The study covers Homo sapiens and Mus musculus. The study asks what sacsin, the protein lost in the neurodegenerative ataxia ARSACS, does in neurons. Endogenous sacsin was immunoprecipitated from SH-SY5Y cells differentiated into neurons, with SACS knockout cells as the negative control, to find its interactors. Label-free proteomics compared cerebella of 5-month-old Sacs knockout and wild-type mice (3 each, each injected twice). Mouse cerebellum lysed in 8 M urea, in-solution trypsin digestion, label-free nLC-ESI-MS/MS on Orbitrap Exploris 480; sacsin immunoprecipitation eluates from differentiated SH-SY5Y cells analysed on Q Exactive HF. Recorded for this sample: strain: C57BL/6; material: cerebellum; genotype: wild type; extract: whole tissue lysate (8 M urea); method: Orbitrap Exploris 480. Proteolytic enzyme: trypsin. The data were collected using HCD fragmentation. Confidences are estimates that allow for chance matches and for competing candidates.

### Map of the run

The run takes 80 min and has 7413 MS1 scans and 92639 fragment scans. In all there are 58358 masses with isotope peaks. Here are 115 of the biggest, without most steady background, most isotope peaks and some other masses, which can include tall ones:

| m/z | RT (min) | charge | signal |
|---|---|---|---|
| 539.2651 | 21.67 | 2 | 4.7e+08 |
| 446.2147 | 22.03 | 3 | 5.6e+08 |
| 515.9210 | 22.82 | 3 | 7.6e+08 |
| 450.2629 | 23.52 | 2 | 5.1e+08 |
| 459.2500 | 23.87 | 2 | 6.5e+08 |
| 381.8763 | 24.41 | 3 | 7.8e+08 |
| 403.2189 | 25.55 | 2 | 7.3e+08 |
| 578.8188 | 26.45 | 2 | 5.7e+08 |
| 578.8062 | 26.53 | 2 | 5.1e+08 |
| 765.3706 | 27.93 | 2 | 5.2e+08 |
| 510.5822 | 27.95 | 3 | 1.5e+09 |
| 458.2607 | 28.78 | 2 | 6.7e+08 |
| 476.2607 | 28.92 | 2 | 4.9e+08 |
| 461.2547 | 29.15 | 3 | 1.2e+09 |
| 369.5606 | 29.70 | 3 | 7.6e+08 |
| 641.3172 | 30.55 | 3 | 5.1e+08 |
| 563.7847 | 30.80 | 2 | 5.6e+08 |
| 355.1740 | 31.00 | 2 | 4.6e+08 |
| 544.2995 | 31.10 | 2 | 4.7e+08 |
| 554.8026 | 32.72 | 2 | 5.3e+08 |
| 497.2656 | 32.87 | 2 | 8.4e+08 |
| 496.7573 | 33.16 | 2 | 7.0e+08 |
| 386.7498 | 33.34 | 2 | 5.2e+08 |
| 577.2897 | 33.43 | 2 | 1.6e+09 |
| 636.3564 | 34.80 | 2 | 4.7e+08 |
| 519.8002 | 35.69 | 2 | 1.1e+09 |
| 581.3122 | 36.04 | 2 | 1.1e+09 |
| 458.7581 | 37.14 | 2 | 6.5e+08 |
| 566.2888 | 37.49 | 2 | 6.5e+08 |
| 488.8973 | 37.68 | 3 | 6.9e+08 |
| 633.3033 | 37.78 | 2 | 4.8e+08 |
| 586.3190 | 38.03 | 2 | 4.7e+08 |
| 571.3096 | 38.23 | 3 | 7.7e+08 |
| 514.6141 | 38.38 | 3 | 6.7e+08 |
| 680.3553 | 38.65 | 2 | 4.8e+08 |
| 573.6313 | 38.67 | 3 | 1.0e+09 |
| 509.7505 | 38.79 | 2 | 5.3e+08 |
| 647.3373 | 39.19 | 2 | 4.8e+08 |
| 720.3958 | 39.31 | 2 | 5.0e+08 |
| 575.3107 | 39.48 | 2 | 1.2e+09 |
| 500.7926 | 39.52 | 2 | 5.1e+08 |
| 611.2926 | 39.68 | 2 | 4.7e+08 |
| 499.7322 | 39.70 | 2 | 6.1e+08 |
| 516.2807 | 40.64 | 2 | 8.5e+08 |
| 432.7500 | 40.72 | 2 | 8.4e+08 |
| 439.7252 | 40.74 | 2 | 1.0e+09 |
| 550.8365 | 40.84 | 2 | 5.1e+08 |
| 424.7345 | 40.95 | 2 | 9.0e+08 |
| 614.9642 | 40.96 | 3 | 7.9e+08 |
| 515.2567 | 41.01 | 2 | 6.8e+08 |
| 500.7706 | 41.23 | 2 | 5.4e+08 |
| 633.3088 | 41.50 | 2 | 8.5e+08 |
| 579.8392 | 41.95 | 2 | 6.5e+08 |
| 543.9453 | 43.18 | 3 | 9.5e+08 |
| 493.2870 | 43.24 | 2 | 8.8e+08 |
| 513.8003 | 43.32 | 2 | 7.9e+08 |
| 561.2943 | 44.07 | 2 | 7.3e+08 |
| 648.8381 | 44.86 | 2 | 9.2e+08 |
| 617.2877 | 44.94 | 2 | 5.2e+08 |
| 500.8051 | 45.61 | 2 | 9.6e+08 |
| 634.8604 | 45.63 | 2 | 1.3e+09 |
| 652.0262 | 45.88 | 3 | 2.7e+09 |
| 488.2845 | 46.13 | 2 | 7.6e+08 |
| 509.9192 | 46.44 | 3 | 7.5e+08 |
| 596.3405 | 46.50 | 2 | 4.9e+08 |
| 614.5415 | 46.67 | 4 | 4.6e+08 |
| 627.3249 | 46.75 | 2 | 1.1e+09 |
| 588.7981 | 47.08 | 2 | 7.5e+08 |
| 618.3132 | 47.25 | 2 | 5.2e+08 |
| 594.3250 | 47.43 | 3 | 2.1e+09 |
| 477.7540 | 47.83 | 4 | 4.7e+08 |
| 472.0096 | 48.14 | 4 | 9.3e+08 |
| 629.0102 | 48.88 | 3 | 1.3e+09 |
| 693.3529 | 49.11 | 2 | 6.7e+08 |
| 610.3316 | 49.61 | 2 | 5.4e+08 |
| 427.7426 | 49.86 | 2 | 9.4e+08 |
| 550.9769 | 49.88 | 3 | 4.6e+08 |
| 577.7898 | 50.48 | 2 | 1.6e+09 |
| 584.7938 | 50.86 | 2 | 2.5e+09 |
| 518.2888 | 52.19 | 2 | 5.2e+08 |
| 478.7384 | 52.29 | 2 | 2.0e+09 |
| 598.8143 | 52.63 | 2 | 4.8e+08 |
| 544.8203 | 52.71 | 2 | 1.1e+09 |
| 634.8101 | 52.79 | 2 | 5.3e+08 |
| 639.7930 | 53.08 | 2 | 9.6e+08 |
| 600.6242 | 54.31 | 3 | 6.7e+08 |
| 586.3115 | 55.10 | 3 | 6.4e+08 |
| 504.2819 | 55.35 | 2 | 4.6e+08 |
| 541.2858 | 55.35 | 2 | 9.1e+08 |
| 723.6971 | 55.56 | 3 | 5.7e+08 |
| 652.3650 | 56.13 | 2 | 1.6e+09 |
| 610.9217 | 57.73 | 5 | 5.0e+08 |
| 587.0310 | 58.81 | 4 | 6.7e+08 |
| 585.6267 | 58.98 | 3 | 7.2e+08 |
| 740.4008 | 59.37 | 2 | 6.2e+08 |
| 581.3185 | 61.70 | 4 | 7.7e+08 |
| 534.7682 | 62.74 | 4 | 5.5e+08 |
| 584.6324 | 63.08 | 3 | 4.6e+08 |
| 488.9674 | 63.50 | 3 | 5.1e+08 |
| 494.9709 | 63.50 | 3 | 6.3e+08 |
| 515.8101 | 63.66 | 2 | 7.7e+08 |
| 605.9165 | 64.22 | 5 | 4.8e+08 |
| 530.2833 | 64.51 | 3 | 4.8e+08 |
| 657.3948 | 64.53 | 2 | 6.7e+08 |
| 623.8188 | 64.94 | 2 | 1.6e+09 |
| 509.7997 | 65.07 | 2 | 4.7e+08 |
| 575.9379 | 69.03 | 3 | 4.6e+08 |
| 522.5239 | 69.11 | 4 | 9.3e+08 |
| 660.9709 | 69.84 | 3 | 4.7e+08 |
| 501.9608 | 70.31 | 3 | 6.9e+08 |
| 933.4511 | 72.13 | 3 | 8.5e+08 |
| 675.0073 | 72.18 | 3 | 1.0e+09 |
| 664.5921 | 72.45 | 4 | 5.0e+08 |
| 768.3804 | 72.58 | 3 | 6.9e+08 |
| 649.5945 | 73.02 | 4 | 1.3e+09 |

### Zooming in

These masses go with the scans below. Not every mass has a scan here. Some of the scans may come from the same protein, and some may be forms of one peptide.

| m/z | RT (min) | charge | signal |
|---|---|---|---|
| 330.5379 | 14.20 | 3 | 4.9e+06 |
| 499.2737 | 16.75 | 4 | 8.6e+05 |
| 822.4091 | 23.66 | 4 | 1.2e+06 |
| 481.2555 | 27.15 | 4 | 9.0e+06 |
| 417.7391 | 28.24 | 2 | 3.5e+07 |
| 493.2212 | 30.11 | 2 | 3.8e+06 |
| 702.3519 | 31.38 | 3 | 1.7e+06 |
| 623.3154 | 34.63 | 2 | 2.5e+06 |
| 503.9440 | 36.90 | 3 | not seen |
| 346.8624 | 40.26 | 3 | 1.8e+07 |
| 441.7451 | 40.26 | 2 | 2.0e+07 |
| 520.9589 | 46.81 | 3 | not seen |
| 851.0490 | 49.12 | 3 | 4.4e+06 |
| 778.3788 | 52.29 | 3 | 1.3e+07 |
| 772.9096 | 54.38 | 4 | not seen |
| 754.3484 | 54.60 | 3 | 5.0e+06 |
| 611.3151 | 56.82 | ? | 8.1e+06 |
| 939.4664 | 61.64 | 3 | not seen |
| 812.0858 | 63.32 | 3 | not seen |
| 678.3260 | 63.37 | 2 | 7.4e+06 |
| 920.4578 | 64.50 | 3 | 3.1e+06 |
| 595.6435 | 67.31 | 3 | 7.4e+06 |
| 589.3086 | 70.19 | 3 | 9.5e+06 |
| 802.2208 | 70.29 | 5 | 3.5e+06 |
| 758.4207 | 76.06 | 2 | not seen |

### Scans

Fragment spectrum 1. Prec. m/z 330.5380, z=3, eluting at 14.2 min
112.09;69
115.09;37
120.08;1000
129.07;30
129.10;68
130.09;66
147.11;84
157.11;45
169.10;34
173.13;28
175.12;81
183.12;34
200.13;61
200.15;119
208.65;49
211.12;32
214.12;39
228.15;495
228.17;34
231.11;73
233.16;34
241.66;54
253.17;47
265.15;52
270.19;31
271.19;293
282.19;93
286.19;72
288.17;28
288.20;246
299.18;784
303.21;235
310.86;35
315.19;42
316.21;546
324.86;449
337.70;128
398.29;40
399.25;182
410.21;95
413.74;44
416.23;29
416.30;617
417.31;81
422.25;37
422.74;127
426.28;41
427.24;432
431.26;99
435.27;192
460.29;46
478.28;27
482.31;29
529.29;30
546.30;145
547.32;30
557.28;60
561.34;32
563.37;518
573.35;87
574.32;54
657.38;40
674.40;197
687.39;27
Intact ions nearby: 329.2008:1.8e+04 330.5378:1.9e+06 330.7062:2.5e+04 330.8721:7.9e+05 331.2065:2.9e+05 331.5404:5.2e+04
Candidate: RAAQFLRK
Match probability: 99%
Other candidates: nothing close
From: Cytoplasmic FMR1-interacting protein 2 (Cyfip2, Q5SQX6) (or a close relative)
Peaks accounted for: 112.09 imm. R-NH3, 120.08 imm. F, 129.10 y1-H2O, 130.09 y1-NH3, 147.11 y1, 200.15 a2, 208.65 y3(2+), 211.12 b2-NH3, 214.12 b4(2+), 228.15 b2, 270.19 int(LR), 271.19 a3, 282.19 y4(2+), 286.19 y2-NH3, 299.18 b3, 303.21 y2, 324.86 prec-NH3(3+), 337.70 y5-NH3(2+), 398.29 y3-H2O, 410.21 b4-NH3, 416.30 y3, 422.25 b7(2+), 427.24 b4, 557.28 b5-NH3, 563.37 y4, 674.40 y5-NH3, 687.39 b6

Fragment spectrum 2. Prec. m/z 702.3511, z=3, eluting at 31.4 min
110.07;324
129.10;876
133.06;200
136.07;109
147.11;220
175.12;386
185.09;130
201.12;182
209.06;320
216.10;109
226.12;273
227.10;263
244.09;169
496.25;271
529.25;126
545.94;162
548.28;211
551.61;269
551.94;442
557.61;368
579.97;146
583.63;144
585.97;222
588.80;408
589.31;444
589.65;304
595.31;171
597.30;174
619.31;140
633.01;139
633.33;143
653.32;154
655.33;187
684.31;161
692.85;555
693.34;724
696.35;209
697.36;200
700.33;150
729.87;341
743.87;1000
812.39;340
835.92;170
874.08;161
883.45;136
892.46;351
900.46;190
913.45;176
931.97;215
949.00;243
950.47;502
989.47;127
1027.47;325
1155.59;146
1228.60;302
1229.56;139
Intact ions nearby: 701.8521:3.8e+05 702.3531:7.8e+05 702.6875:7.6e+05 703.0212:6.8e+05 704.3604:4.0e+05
Candidate: VERPDSQTNKPPHPSLLSC
Match probability: 99%
Other candidates: nothing close
From: ATPase family AAA domain-containing protein 3A (Atad3a, Q925I1)
Peaks accounted for: 110.07 imm. H, 201.12 a2, 209.06 y2, 597.30 b5, 619.31 y6, 696.35 prec-H2O(3+), 743.87 b13(2+), 812.39 b7, 835.92 b15(2+), 883.45 b16-H2O(2+), 892.46 b16(2+), 913.45 b8, 949.00 b17(2+), 950.47 y9, 1027.47 b9, 1155.59 b10

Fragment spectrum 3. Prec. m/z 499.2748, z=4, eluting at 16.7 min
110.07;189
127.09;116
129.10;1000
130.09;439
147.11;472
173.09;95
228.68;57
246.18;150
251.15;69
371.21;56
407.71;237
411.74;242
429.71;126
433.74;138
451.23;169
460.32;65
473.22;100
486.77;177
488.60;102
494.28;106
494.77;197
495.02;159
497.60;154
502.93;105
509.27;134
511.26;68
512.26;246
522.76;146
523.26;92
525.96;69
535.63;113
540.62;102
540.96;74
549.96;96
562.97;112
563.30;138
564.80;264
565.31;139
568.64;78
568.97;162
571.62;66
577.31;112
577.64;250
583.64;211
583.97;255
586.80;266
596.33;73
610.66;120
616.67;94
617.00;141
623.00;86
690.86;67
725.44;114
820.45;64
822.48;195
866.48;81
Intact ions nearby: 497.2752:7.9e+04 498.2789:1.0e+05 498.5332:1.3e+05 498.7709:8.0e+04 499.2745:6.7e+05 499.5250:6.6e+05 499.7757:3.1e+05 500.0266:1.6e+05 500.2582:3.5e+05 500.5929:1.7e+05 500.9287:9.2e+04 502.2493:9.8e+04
Candidate: no peptide assigned

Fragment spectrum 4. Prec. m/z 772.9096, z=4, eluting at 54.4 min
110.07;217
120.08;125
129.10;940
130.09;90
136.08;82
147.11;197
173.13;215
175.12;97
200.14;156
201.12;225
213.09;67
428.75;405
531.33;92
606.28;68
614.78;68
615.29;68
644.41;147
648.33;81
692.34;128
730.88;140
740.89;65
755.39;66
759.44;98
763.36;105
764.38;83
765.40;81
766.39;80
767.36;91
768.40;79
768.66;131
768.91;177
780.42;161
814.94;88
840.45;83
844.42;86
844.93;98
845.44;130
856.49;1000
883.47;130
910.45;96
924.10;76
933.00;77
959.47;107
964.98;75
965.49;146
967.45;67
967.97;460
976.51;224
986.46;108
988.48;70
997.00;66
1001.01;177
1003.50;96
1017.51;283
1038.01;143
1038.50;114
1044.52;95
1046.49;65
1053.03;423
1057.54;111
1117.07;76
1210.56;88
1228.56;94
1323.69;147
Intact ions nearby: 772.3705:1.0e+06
Candidate: ELREQLAQQQVHVEMDVAKPDLTAALR
Match probability: 99%
Other candidates: nothing close
From: Glial fibrillary acidic protein (Gfap, P03995)
Peaks accounted for: 110.07 imm. H, 175.12 y1, 200.14 int(AK), 213.09 int(PD), 428.75 y8(2+), 531.33 y5, 644.41 y6, 730.88 b12(2+), 759.44 y7, 765.40 y14(2+), 768.40 prec-H2O(4+), 768.66 prec-NH3(4+), 768.91 prec-NH3(4+) M+1, 780.42 b13(2+), 814.94 y15(2+), 840.45 b7, 844.93 b14(2+), 845.44 b14(2+) M+1, 856.49 y8, 883.47 y16(2+), 910.45 b15(2+), 933.00 y17(2+), 959.47 b16-NH3(2+), 967.97 b16(2+), 1017.51 b17(2+), 1044.52 b18-NH3(2+), 1053.03 b18(2+), 1117.07 b19(2+), 1323.69 b11

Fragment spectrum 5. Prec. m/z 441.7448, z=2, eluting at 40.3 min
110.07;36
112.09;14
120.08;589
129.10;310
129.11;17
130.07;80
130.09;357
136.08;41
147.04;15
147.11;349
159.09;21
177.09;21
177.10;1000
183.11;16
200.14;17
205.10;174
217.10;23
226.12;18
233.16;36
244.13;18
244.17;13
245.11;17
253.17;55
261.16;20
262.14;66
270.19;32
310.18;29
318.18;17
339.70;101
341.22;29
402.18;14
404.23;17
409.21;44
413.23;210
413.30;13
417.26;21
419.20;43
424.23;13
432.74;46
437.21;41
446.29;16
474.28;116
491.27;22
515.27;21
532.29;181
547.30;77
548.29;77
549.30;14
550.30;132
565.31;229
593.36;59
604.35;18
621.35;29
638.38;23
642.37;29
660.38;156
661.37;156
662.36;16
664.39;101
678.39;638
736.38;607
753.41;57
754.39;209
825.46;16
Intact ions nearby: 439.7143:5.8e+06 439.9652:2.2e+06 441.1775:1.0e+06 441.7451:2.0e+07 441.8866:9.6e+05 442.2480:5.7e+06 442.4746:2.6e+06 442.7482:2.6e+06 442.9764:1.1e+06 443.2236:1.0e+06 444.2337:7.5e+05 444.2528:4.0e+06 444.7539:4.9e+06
Candidate: GFIRFDK
Match probability: 99%
Other candidates: nothing close
From: ELAV-like protein 3 (Elavl3, Q60900) (or a close relative)
Peaks accounted for: 112.09 imm. R-NH3, 120.08 imm. F, 129.10 y1-H2O, 129.11 imm. R, 130.09 y1-NH3, 147.11 y1, 177.10 a2, 205.10 b2, 233.16 int(FI-CO), 244.13 y2-H2O, 245.11 y2-NH3, 261.16 int(FI), 262.14 y2, 270.19 int(IR), 318.18 b3, 339.70 y5(2+), 404.23 y6-H2O(2+), 409.21 y3, 413.23 y6(2+), 417.26 int(FIR), 419.20 int(RFD), 432.74 prec-H2O(2+), 446.29 a4, 474.28 b4, 532.29 int(IRFD), 547.30 y4-H2O, 548.29 y4-NH3, 565.31 y4, 593.36 a5, 621.35 b5, 660.38 y5-H2O, 661.37 y5-NH3, 678.39 y5, 736.38 b6, 825.46 y6

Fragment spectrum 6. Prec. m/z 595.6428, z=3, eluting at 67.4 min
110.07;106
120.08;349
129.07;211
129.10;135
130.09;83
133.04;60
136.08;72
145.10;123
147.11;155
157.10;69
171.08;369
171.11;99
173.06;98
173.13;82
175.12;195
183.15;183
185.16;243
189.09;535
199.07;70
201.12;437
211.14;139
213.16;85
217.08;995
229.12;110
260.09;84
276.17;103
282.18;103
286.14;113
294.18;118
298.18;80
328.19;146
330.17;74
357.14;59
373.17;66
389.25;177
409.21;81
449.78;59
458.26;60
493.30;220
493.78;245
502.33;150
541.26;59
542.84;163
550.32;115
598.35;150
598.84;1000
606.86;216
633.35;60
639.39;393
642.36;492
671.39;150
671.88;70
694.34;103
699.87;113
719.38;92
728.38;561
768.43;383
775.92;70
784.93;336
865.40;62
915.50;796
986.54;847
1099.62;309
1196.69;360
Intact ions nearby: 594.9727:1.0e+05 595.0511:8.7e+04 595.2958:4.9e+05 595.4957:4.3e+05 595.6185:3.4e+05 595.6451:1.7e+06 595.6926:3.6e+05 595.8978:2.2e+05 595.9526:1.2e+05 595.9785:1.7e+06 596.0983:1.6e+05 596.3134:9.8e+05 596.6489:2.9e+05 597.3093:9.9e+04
Candidate: TDLGDSPLAFEHILTR
Match probability: 99%
Other candidates: nothing close
From: Sortilin-related receptor (Sorl1, O88307)
Peaks accounted for: 110.07 imm. H, 120.08 imm. F, 171.11 int(LG), 173.06 int(GD), 175.12 y1, 183.15 int(PL-CO), 189.09 a2, 199.07 b2-H2O, 201.12 int(DL-CO), 211.14 int(PL), 217.08 b2, 229.12 int(DL), 260.09 int(GDS), 276.17 y2, 282.18 int(PLA), 286.14 int(DLG), 298.18 int(SPL), 330.17 b3, 357.14 int(GDSP), 373.17 int(LGDS), 389.25 y3, 458.26 y7(2+), 493.78 y8(2+), 502.33 y4, 550.32 y9(2+), 598.84 y10(2+), 633.35 y11-H2O(2+), 639.39 y5, 642.36 y11(2+), 699.87 y12(2+), 719.38 y13-H2O(2+), 728.38 y13(2+), 768.43 y6, 775.92 y14-H2O(2+), 784.93 y14(2+), 915.50 y7, 986.54 y8, 1099.62 y9, 1196.69 y10

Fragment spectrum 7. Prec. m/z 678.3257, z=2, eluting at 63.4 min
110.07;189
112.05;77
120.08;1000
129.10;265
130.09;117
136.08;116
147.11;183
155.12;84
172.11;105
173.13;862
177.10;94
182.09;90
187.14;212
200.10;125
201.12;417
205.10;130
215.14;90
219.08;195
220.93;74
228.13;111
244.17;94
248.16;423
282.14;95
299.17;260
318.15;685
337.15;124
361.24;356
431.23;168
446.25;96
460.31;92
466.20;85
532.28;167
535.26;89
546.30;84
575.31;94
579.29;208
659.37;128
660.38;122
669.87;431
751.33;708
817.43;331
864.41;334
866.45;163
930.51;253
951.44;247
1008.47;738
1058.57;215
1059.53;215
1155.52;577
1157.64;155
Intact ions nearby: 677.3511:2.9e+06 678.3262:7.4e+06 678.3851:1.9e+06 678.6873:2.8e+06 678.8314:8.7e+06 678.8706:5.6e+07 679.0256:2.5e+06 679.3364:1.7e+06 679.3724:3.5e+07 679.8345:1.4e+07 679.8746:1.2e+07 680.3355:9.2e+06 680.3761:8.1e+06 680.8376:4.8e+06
Candidate: SLFGSIGDIESCK
Match probability: 99%
Other candidates: nothing close
From: ELAV-like protein 3 (Elavl3, Q60900)
Peaks accounted for: 120.08 imm. F, 129.10 y1-H2O, 130.09 y1-NH3, 147.11 y1, 173.13 a2, 177.10 int(FG-CO), 201.12 b2, 205.10 int(FG), 337.15 y3, 466.20 y4, 579.29 y5, 751.33 y7, 864.41 y8, 951.44 y9, 1008.47 y10, 1155.52 y11

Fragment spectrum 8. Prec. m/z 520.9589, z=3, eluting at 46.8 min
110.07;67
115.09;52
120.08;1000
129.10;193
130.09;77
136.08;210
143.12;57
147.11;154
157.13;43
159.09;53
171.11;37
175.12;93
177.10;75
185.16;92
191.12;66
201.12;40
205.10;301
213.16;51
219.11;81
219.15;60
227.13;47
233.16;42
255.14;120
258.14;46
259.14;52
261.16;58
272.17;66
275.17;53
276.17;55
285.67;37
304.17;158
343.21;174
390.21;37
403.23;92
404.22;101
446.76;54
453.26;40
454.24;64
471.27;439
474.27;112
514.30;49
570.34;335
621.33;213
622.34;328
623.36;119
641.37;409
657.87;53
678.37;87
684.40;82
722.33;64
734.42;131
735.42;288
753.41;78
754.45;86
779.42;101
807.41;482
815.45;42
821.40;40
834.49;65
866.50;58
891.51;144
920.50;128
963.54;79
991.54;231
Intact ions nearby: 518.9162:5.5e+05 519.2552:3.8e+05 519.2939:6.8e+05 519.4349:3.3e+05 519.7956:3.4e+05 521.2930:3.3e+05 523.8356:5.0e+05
Candidate: FVRFQELAVQAPR
Match probability: 99%
Other candidates: nothing close
From: Leucine-rich repeat LGI family member 3 (Lgi3, Q8K406)
Peaks accounted for: 120.08 imm. F, 143.12 int(AV-CO), 171.11 int(AV), 175.12 y1, 219.15 a2, 255.14 y2-NH3, 272.17 y2, 285.67 y5(2+), 343.21 y3, 453.26 y4-H2O, 454.24 y4-NH3, 471.27 y4, 570.34 y5, 641.37 y6, 657.87 y11(2+), 678.37 b5, 754.45 y7, 779.42 a6, 807.41 b6, 920.50 b7, 963.54 a8, 991.54 b8

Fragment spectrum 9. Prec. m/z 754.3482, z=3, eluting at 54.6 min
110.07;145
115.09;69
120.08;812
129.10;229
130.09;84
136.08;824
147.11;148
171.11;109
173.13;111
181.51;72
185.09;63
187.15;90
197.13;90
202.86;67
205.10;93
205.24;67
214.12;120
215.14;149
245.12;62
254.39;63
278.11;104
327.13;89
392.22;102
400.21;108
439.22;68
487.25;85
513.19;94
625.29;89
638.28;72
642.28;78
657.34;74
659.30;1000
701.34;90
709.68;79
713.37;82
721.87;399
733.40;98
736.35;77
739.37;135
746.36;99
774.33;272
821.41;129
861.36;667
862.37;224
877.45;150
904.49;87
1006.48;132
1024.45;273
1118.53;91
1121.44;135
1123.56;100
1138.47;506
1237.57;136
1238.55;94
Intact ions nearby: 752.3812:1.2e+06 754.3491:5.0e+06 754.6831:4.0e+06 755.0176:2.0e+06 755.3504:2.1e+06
Candidate: ITGQSLGYGFVNYSDPNDADK
Match probability: 90%
Other candidates: nothing close
From: ELAV-like protein 3 (Elavl3, Q60900)
Peaks accounted for: 120.08 imm. F, 129.10 y1-H2O, 130.09 y1-NH3, 136.08 imm. Y, 147.11 y1, 171.11 int(LG), 187.15 a2, 197.13 b2-H2O, 205.10 int(GF), 214.12 int(VN), 215.14 b2, 245.12 y2-NH3, 278.11 int(NY), 327.13 int(DPN), 400.21 b4, 487.25 b5, 513.19 int(PNDAD), 642.28 y6-NH3, 659.30 y6, 774.33 y7, 861.36 y8, 877.45 b9, 1121.44 y10-NH3, 1138.47 y10

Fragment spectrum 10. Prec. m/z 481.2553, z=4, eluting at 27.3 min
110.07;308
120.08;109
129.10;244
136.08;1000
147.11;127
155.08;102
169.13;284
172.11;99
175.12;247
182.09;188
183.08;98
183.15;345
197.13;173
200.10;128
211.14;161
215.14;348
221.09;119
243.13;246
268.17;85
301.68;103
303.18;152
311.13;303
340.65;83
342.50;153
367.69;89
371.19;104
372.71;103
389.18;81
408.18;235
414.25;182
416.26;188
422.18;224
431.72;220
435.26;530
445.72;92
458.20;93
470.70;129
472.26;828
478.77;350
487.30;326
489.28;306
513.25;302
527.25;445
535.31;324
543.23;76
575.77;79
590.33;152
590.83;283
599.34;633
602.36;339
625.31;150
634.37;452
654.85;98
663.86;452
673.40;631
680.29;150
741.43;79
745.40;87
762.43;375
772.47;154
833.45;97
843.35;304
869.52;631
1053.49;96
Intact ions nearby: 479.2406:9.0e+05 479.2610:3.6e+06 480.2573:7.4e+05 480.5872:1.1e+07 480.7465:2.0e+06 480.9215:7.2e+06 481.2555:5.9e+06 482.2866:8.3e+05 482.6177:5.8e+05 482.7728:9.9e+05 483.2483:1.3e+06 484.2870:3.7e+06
Candidate: YGAHNYHPLPVALERGK
Match probability: 95%
Other candidates: nothing close
From: Ornithine aminotransferase, mitochondrial (Oat, P29758)
Peaks accounted for: 110.07 imm. H, 129.10 y1-H2O, 136.08 imm. Y, 147.11 y1, 169.13 int(PV-CO), 172.11 y3-NH3(2+), 183.15 int(PL-CO), 197.13 int(PV), 211.14 int(PL), 215.14 int(LE-CO), 221.09 b2, 243.13 int(LE), 268.17 int(PVA), 301.68 y5(2+), 422.18 b7(2+), 435.26 y8(2+), 470.70 b8(2+), 489.28 y4, 527.25 b9(2+), 543.23 b5, 575.77 b10(2+), 602.36 y5, 625.31 b11(2+), 673.40 y6, 772.47 y7, 843.35 b7, 869.52 y8, 1053.49 b9

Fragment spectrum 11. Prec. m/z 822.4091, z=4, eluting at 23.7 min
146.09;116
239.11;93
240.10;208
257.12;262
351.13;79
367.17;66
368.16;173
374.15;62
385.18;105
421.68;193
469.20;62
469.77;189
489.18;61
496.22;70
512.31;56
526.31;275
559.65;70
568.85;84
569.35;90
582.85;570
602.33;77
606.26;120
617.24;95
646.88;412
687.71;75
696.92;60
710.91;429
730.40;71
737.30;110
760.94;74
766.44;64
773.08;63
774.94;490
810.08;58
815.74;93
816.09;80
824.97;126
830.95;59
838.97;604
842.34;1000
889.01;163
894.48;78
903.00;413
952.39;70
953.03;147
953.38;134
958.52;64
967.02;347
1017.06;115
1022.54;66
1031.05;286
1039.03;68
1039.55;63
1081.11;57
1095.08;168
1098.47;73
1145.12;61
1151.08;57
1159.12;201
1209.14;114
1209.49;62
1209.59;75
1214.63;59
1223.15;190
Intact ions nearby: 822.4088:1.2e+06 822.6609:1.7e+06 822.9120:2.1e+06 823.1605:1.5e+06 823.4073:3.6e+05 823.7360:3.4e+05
Candidate: RRQQQQLLIQQQQQQQQQQPQQN[+0.9840]HMS
Match probability: 95%
Other candidates: nothing close
From: Protein lin-7 homolog A (Lin7a, Q8JZS0)
Peaks accounted for: 257.12 int(QQ), 374.15 y3, 385.18 int(QQQ), 421.68 y7(2+), 469.20 int(PQQN[+0.9840]), 469.77 b7(2+), 489.18 y4, 526.31 b8(2+), 559.65 b13(3+), 582.85 b9(2+), 602.33 b14(3+), 606.26 int(PQQN[+0.9840]H), 617.24 y5, 646.88 b10(2+), 687.71 b16(3+), 710.91 b11(2+), 730.40 b17(3+), 737.30 int(PQQN[+0.9840]HM), 766.44 b12-NH3(2+), 773.08 b18(3+), 774.94 b12(2+), 838.97 b13(2+), 842.34 y7, 894.48 b14-NH3(2+), 903.00 b14(2+), 952.39 y8-H2O, 953.38 y8-NH3, 958.52 b15-NH3(2+), 967.02 b15(2+), 1022.54 b16-NH3(2+), 1031.05 b16(2+), 1095.08 b17(2+), 1098.47 y9, 1159.12 b18(2+), 1209.49 y10-NH3, 1214.63 b19-NH3(2+), 1223.15 b19(2+)

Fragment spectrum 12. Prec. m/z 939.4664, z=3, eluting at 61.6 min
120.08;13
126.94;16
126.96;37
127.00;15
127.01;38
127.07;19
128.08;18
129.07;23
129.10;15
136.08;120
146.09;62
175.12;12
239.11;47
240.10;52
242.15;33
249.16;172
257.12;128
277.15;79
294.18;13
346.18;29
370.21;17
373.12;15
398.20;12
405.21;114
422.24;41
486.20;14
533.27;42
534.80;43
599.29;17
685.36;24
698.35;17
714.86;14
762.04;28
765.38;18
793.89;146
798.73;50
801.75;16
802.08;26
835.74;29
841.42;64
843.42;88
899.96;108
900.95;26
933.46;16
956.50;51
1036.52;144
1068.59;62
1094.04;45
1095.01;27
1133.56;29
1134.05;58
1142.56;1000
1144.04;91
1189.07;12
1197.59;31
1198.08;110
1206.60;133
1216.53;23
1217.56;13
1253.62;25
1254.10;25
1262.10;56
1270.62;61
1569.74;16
Candidate: YLQQPDC[+57.0215]LLVGTNMDNRLPLENGR
Match probability: 99%
Other candidates: nothing close
From: Glycerol-3-phosphate phosphatase (Pgp, Q8CHP8)
Peaks accounted for: 136.08 imm. Y, 175.12 y1, 242.15 int(LQ), 249.16 a2, 257.12 int(QQ), 277.15 b2, 346.18 y3, 370.21 int(LQQ), 373.12 int(PDC[+57.0215]), 405.21 b3, 486.20 int(PDC[+57.0215]L), 533.27 b4, 534.80 y9(2+), 599.29 int(PDC[+57.0215]LL), 685.36 y6, 698.35 int(PDC[+57.0215]LLV), 714.86 y12(2+), 765.38 y13(2+), 793.89 y14(2+), 843.42 y15(2+), 899.96 y16(2+), 933.46 prec-H2O(3+), 956.50 y17(2+), 1036.52 y18(2+), 1068.59 y9, 1094.04 y19(2+), 1133.56 y20-H2O(2+), 1134.05 y20-NH3(2+), 1142.56 y20(2+), 1197.59 y21-H2O(2+), 1198.08 y21-NH3(2+), 1206.60 y21(2+), 1262.10 y22-NH3(2+), 1270.62 y22(2+), 1569.74 y14-NH3

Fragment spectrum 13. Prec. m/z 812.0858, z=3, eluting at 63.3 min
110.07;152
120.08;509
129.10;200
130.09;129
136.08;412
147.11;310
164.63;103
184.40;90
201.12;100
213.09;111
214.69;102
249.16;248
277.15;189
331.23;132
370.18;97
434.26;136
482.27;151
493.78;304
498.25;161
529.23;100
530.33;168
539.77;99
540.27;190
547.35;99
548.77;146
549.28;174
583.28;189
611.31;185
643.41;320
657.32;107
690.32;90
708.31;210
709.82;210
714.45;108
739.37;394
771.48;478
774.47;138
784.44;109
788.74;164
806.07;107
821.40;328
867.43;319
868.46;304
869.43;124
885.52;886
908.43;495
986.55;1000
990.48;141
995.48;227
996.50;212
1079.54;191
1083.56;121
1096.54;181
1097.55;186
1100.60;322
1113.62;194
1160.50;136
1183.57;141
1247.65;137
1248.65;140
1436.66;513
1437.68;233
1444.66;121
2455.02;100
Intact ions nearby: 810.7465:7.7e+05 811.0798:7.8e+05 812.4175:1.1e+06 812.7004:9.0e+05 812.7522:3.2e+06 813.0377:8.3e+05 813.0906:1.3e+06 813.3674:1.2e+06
Candidate: IYMYHLSPTGGTDINGALQAAIK
Match probability: 99%
Other candidates: nothing close
From: Inter-alpha-trypsin inhibitor heavy chain H5 (Itih5, Q8BJD1)
Peaks accounted for: 110.07 imm. H, 129.10 y1-H2O, 130.09 y1-NH3, 136.08 imm. Y, 147.11 y1, 201.12 int(LS), 249.16 a2, 277.15 b2, 331.23 y3, 529.23 int(PTGGTD), 530.33 y5, 643.41 y6, 690.32 b5-H2O, 708.31 b5, 709.82 b13-H2O(2+), 714.45 y7, 771.48 y8, 806.07 prec-H2O(3+), 821.40 b6, 885.52 y9, 908.43 b7, 1079.54 y21(2+), 1113.62 y11, 1436.66 b13

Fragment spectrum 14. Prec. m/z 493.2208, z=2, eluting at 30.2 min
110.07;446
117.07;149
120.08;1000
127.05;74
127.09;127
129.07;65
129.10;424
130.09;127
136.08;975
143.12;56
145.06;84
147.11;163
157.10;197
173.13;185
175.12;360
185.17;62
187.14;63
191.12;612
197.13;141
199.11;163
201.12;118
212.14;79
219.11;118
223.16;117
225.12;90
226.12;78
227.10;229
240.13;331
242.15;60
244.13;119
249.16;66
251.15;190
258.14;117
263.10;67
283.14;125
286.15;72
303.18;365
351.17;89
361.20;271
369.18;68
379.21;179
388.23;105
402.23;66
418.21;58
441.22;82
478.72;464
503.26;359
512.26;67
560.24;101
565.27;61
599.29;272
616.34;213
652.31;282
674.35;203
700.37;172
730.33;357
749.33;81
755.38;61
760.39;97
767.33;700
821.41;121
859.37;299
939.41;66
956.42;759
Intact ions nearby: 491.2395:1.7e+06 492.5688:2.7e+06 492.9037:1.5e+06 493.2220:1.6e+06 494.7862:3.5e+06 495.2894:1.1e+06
Candidate: AFDSFDQR
Match probability: 99%
Other candidates: nothing close
From: Intracellular hyaluronan-binding protein 4 (Habp4, Q9JKS5)
Peaks accounted for: 120.08 imm. F, 175.12 y1, 191.12 a2, 219.11 b2, 283.14 y4(2+), 286.15 y2-NH3, 303.18 y2, 418.21 y3, 565.27 y4, 652.31 y5, 767.33 y6

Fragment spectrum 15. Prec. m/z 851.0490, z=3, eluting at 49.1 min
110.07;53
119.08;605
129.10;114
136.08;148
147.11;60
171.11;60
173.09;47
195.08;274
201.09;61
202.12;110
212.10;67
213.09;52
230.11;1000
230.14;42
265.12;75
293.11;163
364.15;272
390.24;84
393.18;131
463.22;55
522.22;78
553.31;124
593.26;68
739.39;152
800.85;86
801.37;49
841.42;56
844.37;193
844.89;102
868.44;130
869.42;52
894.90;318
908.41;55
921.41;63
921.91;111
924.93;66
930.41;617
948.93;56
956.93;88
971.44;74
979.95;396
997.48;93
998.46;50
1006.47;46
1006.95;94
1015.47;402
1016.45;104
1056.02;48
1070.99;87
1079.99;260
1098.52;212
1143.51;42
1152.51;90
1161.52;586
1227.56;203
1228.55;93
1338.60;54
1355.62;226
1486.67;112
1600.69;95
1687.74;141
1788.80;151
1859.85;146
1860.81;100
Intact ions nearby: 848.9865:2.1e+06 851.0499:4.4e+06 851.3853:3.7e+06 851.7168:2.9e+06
Candidate: TQYEAVATSNMQETEEWYRSK
Match probability: 99%
Other candidates: nothing close
From: Glial fibrillary acidic protein (Gfap, P03995)
Peaks accounted for: 129.10 y1-H2O, 136.08 imm. Y, 147.11 y1, 171.11 int(AV), 173.09 int(AT), 201.09 int(EA), 202.12 a2, 212.10 b2-H2O, 213.09 b2-NH3, 230.11 b2, 265.12 int(YE-CO), 293.11 int(YE), 364.15 int(YEA), 390.24 y3, 393.18 b3, 463.22 int(YEAV), 522.22 b4, 553.31 y4, 593.26 b5, 739.39 y5, 800.85 y12(2+), 844.37 y13(2+), 868.44 y6, 894.90 y14(2+), 921.41 y15-H2O(2+), 921.91 y15-NH3(2+), 930.41 y15(2+), 971.44 y16-NH3(2+), 979.95 y16(2+), 997.48 y7, 1006.47 y17-H2O(2+), 1006.95 y17-NH3(2+), 1015.47 y17(2+), 1070.99 y18-H2O(2+), 1079.99 y18(2+), 1098.52 y8, 1152.51 y19-H2O(2+), 1161.52 y19(2+), 1227.56 y9, 1338.60 y10-NH3, 1355.62 y10, 1486.67 y11, 1600.69 y12, 1687.74 y13, 1788.80 y14, 1859.85 y15

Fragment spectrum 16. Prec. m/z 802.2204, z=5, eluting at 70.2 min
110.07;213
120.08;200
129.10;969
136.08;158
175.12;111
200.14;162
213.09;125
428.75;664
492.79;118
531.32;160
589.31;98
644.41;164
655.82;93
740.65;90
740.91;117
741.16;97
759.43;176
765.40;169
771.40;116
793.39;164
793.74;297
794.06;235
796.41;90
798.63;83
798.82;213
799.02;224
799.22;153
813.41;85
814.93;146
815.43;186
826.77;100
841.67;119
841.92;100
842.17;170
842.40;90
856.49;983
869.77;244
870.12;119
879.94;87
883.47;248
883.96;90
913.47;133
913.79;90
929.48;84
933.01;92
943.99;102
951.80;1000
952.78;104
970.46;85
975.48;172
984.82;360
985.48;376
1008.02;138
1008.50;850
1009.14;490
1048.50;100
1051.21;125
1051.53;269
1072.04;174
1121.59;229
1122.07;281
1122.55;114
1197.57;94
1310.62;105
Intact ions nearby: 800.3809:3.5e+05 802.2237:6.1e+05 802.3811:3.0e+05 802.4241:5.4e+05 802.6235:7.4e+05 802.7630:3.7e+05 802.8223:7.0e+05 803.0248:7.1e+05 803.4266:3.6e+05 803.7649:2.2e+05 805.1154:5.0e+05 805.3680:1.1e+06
Relative to scan 4, the neutral mass is about 918.46 Da heavier. The peaks in common include scan 4's y6, y7, y8, y8(2+), y14(2+), y15(2+), y16(2+) and y17(2+).
Candidate: IYEEEVRELREQLAQQQVHVEMDVAKPDLTAALR
Match probability: 99%
Other candidates: nothing close
From: Glial fibrillary acidic protein (Gfap, P03995)
Peaks accounted for: 110.07 imm. H, 136.08 imm. Y, 175.12 y1, 200.14 int(AK), 213.09 int(PD), 428.75 y8(2+), 492.79 y9(2+), 531.32 y5, 589.31 y16(3+), 644.41 y6, 759.43 y7, 765.40 y14(2+), 793.74 b19(3+), 798.63 prec-H2O(5+), 798.82 prec-NH3(5+), 799.02 prec-NH3(5+) M+1, 799.22 prec-NH3(5+) M+2, 814.93 y15(2+), 815.43 y15(2+) M+1, 826.77 b20(3+), 856.49 y8, 869.77 b21(3+), 879.94 b14(2+), 883.47 y16(2+), 913.47 b22(3+), 933.01 y17(2+), 943.99 b15(2+), 951.80 b23(3+), 984.82 b24(3+), 1008.02 b16(2+), 1008.50 b25(3+), 1048.50 b8, 1051.21 b26(3+), 1072.04 b17(2+), 1121.59 b18(2+)

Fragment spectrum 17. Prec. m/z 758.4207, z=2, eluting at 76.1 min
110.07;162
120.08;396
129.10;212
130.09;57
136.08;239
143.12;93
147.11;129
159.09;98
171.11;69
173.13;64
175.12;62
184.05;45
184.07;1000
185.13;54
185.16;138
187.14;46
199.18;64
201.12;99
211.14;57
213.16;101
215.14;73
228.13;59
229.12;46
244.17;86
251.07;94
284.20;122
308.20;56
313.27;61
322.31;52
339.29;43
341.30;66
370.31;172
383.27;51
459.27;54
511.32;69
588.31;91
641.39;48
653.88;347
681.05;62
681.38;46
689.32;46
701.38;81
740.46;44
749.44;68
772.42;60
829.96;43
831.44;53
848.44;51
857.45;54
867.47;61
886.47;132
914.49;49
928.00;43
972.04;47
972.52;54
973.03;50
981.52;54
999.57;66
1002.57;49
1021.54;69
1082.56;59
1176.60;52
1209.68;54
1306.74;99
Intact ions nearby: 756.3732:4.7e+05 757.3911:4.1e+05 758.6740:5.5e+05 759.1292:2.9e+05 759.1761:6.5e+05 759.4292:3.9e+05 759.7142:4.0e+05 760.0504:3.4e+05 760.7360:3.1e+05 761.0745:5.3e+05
Candidate: no confident match
Seems to contain ions of: IVAVIGAVVDVQFDEGLPPILNALEVQGR, charge 4, m/z 758.68; its peaks: 175.12 y1, 213.16 b2, 284.20 b3, 383.27 b4, 588.31 y5, 886.47 y8, 1306.74 y12

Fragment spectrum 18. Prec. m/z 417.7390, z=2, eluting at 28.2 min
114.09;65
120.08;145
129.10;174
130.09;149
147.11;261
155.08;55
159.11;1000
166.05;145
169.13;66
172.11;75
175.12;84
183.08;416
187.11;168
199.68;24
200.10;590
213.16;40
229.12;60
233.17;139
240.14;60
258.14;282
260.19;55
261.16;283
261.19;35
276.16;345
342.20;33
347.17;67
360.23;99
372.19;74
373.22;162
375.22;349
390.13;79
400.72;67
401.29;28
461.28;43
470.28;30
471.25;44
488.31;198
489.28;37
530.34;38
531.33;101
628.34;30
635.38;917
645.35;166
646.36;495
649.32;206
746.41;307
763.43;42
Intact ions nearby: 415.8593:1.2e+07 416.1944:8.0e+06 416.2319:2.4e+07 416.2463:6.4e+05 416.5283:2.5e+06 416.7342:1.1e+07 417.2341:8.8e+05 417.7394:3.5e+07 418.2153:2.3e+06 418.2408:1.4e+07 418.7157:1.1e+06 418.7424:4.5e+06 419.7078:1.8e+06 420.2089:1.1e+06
Candidate: AQFLVEK
Match probability: 99%
Other candidates: nothing close
From: Prohibitin-2 (Phb2, O35129)
Peaks accounted for: 120.08 imm. F, 129.10 y1-H2O, 130.09 y1-NH3, 147.11 y1, 172.11 a2, 183.08 b2-NH3, 200.10 b2, 213.16 int(LV), 229.12 int(VE), 233.17 int(FL-CO), 258.14 y2-H2O, 261.16 int(FL), 276.16 y2, 342.20 int(LVE), 347.17 b3, 360.23 int(FLV), 373.22 y6-H2O(2+), 375.22 y3, 488.31 y4, 635.38 y5, 746.41 y6-NH3, 763.43 y6

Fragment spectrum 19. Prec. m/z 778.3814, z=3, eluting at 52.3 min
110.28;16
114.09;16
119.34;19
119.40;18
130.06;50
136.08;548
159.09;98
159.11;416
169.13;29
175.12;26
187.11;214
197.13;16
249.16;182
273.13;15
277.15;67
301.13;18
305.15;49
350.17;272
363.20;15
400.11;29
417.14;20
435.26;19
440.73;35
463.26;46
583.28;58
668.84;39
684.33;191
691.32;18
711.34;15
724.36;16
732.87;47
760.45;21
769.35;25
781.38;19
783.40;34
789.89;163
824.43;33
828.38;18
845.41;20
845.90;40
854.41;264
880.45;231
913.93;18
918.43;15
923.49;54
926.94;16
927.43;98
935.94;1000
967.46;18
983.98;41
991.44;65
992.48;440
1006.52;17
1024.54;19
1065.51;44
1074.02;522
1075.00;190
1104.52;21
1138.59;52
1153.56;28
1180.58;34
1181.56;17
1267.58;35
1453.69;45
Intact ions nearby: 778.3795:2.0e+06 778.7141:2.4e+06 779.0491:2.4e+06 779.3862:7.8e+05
Candidate: SVYIYENQRWNPVTGYTSR
Match probability: 99%
Other candidates: nothing close
From: Tectonin beta-propeller repeat-containing protein 1 (Tecpr1, Q80VP0)
Peaks accounted for: 136.08 imm. Y, 159.09 imm. W, 159.11 a2, 169.13 int(PV-CO), 175.12 y1, 187.11 b2, 197.13 int(PV), 249.16 int(YI-CO), 273.13 int(WN-CO), 277.15 int(YI), 301.13 int(WN), 350.17 b3, 363.20 y3, 435.26 a4, 440.73 y8(2+), 463.26 b4, 583.28 y5, 668.84 y11(2+), 684.33 y6, 724.36 y12-NH3(2+), 732.87 y12(2+), 781.38 y13-NH3(2+), 783.40 y7, 789.89 y13(2+), 845.41 y14-H2O(2+), 845.90 y14-NH3(2+), 854.41 y14(2+), 880.45 y8, 926.94 y15-H2O(2+), 927.43 y15-NH3(2+), 935.94 y15(2+), 983.98 y16-NH3(2+), 992.48 y16(2+), 1065.51 y17-NH3(2+), 1074.02 y17(2+), 1153.56 b9, 1180.58 y10, 1453.69 b11

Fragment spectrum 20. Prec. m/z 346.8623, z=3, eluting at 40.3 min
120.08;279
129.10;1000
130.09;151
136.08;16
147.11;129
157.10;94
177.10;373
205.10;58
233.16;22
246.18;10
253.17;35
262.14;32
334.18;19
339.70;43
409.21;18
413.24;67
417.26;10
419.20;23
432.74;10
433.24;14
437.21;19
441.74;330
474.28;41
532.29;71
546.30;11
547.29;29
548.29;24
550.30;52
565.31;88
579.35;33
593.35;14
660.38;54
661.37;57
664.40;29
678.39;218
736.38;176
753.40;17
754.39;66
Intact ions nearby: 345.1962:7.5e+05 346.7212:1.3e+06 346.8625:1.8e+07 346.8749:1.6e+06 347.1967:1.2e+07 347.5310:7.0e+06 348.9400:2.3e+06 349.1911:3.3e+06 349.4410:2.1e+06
Against scan 5, the neutral mass is about 156.09 Da heavier. The two peak together, so the shorter may have broken off the longer in the ion source. The peaks in common include that scan's y1, y2, y3, y4, y5, y5(2+) and y6(2+).
Candidate: GVGFIRFDK
Match probability: 99%
Other candidates: nothing close
From: ELAV-like protein 3 (Elavl3, Q60900) (or a close relative)
Peaks accounted for: 120.08 imm. F, 129.10 a2, 130.09 y1-NH3, 147.11 y1, 157.10 b2, 177.10 int(GF-CO), 205.10 int(GF), 262.14 y2, 339.70 y5(2+), 409.21 y3, 413.24 y6(2+), 417.26 int(FIR), 419.20 int(RFD), 432.74 y7-H2O(2+), 441.74 y7(2+), 474.28 int(GFIR), 532.29 int(IRFD), 547.29 y4-H2O, 548.29 y4-NH3, 565.31 y4, 660.38 y5-H2O, 661.37 y5-NH3, 678.39 y5

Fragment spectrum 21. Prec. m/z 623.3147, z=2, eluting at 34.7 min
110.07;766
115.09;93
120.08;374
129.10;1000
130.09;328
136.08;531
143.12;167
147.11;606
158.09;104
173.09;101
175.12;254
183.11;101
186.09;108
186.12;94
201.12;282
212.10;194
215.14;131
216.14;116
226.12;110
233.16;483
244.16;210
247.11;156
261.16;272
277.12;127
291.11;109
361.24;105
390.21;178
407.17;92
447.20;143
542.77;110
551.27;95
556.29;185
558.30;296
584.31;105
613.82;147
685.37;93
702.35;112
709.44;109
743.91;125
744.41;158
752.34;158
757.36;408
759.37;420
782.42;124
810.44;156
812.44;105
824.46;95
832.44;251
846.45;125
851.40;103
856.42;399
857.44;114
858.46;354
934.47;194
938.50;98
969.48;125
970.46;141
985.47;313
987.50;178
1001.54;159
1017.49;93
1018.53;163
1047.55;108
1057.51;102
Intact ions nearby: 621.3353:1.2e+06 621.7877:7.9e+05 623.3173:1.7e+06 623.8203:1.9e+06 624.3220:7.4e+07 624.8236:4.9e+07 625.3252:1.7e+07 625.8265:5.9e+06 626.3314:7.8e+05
Candidate: LFEVGGSPSNT[-18.0106]R
Match probability: 85%
Other candidates: another sequence or form (15%)
From: Serine/threonine-protein phosphatase 2B catalytic subunit gamma isoform (Ppp3cc, P48455)
Peaks accounted for: 120.08 imm. F, 158.09 y1-NH3, 175.12 y1, 233.16 a2, 261.16 b2, 390.21 b3, 556.29 y5, 757.36 y8, 856.42 y9, 970.46 b10-H2O, 985.47 y10

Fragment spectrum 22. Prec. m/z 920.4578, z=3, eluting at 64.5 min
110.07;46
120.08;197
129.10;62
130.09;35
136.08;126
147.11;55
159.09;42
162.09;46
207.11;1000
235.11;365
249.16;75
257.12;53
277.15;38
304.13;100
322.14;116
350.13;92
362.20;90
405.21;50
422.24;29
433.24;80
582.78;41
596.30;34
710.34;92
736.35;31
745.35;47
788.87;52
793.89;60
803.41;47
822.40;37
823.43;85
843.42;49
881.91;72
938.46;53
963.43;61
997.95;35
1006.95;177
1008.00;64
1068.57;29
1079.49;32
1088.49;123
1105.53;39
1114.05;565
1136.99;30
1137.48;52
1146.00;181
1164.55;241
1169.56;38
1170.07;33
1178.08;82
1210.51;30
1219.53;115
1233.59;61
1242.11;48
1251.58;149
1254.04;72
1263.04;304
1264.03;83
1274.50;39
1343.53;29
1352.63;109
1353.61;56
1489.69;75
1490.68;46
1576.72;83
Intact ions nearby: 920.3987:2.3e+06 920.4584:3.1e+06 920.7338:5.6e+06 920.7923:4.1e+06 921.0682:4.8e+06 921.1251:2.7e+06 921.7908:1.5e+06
Relative to scan 12, the neutral mass is about 57.03 Da lighter. The peaks in common include that scan's b2, b3, y9, y14(2+) and y15(2+). Shifted by that mass, divided by the ion's charge: that scan's y18(2+) to 1008.00, y20(2+) to 1114.05, y21(2+) to 1178.08, y22(2+) to 1242.11.
Candidate: YLQQPDCLLVGTNMDNRLPLENGR
Match probability: 90%
Other candidates: nothing close
From: Glycerol-3-phosphate phosphatase (Pgp, Q8CHP8)
Peaks accounted for: 136.08 imm. Y, 249.16 a2, 277.15 b2, 405.21 b3, 745.35 b6, 793.89 y14(2+), 843.42 y15(2+), 1008.00 y18(2+), 1068.57 y9, 1105.53 y20-NH3(2+), 1114.05 y20(2+), 1169.56 y21-NH3(2+), 1178.08 y21(2+), 1233.59 y22-NH3(2+), 1242.11 y22(2+), 1576.72 b14

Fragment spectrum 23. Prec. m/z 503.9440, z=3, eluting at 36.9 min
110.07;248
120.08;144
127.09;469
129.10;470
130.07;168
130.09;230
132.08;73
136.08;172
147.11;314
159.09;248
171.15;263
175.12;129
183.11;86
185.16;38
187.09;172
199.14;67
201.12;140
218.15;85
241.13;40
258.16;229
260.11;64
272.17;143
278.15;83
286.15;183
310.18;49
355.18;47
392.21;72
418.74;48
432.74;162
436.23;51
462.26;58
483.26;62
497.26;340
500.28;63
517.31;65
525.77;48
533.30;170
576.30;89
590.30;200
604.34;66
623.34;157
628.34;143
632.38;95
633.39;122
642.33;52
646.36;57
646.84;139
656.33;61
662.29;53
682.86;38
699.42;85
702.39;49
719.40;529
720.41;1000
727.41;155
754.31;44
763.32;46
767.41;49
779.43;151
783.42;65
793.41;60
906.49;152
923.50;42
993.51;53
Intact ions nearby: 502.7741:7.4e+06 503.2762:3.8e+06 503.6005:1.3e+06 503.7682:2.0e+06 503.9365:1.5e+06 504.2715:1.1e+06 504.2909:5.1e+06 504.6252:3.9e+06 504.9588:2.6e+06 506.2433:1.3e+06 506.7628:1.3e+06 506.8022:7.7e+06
Candidate: TRLEQVHEWLAK
Match probability: 99%
Other candidates: nothing close
From: NFX1-type zinc finger-containing protein 1 (Znfx1, Q8R151)
Peaks accounted for: 110.07 imm. H, 129.10 y1-H2O, 130.09 y1-NH3, 147.11 y1, 159.09 imm. W, 201.12 y2-NH3, 218.15 y2, 241.13 b2-NH3, 392.21 y6(2+), 432.74 b7(2+), 483.26 b4-NH3, 497.26 b8(2+), 500.28 b4, 590.30 b9(2+), 628.34 b5, 646.36 y5, 646.84 b10(2+), 699.42 a6, 727.41 b6, 783.42 y6, 993.51 b8

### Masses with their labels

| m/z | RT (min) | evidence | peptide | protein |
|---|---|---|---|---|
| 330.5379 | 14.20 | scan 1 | RAAQFLRK | Cyfip2 (or a close relative) |
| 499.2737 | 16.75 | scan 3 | unassigned | - |
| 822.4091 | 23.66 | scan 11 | RRQQQQLLIQQQQQQQQQQPQQN[+0.9840]HMS | Lin7a |
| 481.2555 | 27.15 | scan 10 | YGAHNYHPLPVALERGK | Oat |
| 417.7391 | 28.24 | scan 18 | AQFLVEK | Phb2 |
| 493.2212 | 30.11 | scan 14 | AFDSFDQR | Habp4 |
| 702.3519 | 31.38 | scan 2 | VERPDSQTNKPPHPSLLSC | Atad3a |
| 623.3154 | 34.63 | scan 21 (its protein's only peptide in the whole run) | LFEVGGSPSNT[-18.0106]R | Ppp3cc (rests on one peptide) |
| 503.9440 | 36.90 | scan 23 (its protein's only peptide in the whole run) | TRLEQVHEWLAK | Znfx1 (rests on one peptide) |
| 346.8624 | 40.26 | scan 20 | GVGFIRFDK | Elavl3 (or a close relative) |
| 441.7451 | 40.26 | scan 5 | GFIRFDK | Elavl3 (or a close relative) |
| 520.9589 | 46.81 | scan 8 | FVRFQELAVQAPR | Lgi3 |
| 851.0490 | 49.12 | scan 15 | TQYEAVATSNMQETEEWYRSK | Gfap |
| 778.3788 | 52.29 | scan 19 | SVYIYENQRWNPVTGYTSR | Tecpr1 |
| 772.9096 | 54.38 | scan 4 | ELREQLAQQQVHVEMDVAKPDLTAALR | Gfap |
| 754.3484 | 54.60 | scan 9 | ITGQSLGYGFVNYSDPNDADK | Elavl3 |
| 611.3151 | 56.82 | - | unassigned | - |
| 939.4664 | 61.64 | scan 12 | YLQQPDC[+57.0215]LLVGTNMDNRLPLENGR | Pgp |
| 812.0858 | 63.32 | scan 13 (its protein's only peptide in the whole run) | IYMYHLSPTGGTDINGALQAAIK | Itih5 (rests on one peptide) |
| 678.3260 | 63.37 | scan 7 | SLFGSIGDIESCK | Elavl3 |
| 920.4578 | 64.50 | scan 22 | YLQQPDCLLVGTNMDNRLPLENGR | Pgp |
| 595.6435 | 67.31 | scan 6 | TDLGDSPLAFEHILTR | Sorl1 |
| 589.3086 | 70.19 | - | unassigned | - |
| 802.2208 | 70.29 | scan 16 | IYEEEVRELREQLAQQQVHVEMDVAKPDLTAALR | Gfap |
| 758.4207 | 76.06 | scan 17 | unassigned | - |

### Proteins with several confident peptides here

- Scans 4, 15 and 16: 3 peptides of Glial fibrillary acidic protein (Gfap, P03995). These scans cover residues 200-233 and 237-257 of its 430 residues.
- Scans 5, 7, 9 and 20: 4 peptides of ELAV-like protein 3 (Elavl3, Q60900). These scans cover residues 57-69, 75-95 and 167-175 of its 367 residues. 2 of the peptides could also come from a close relative.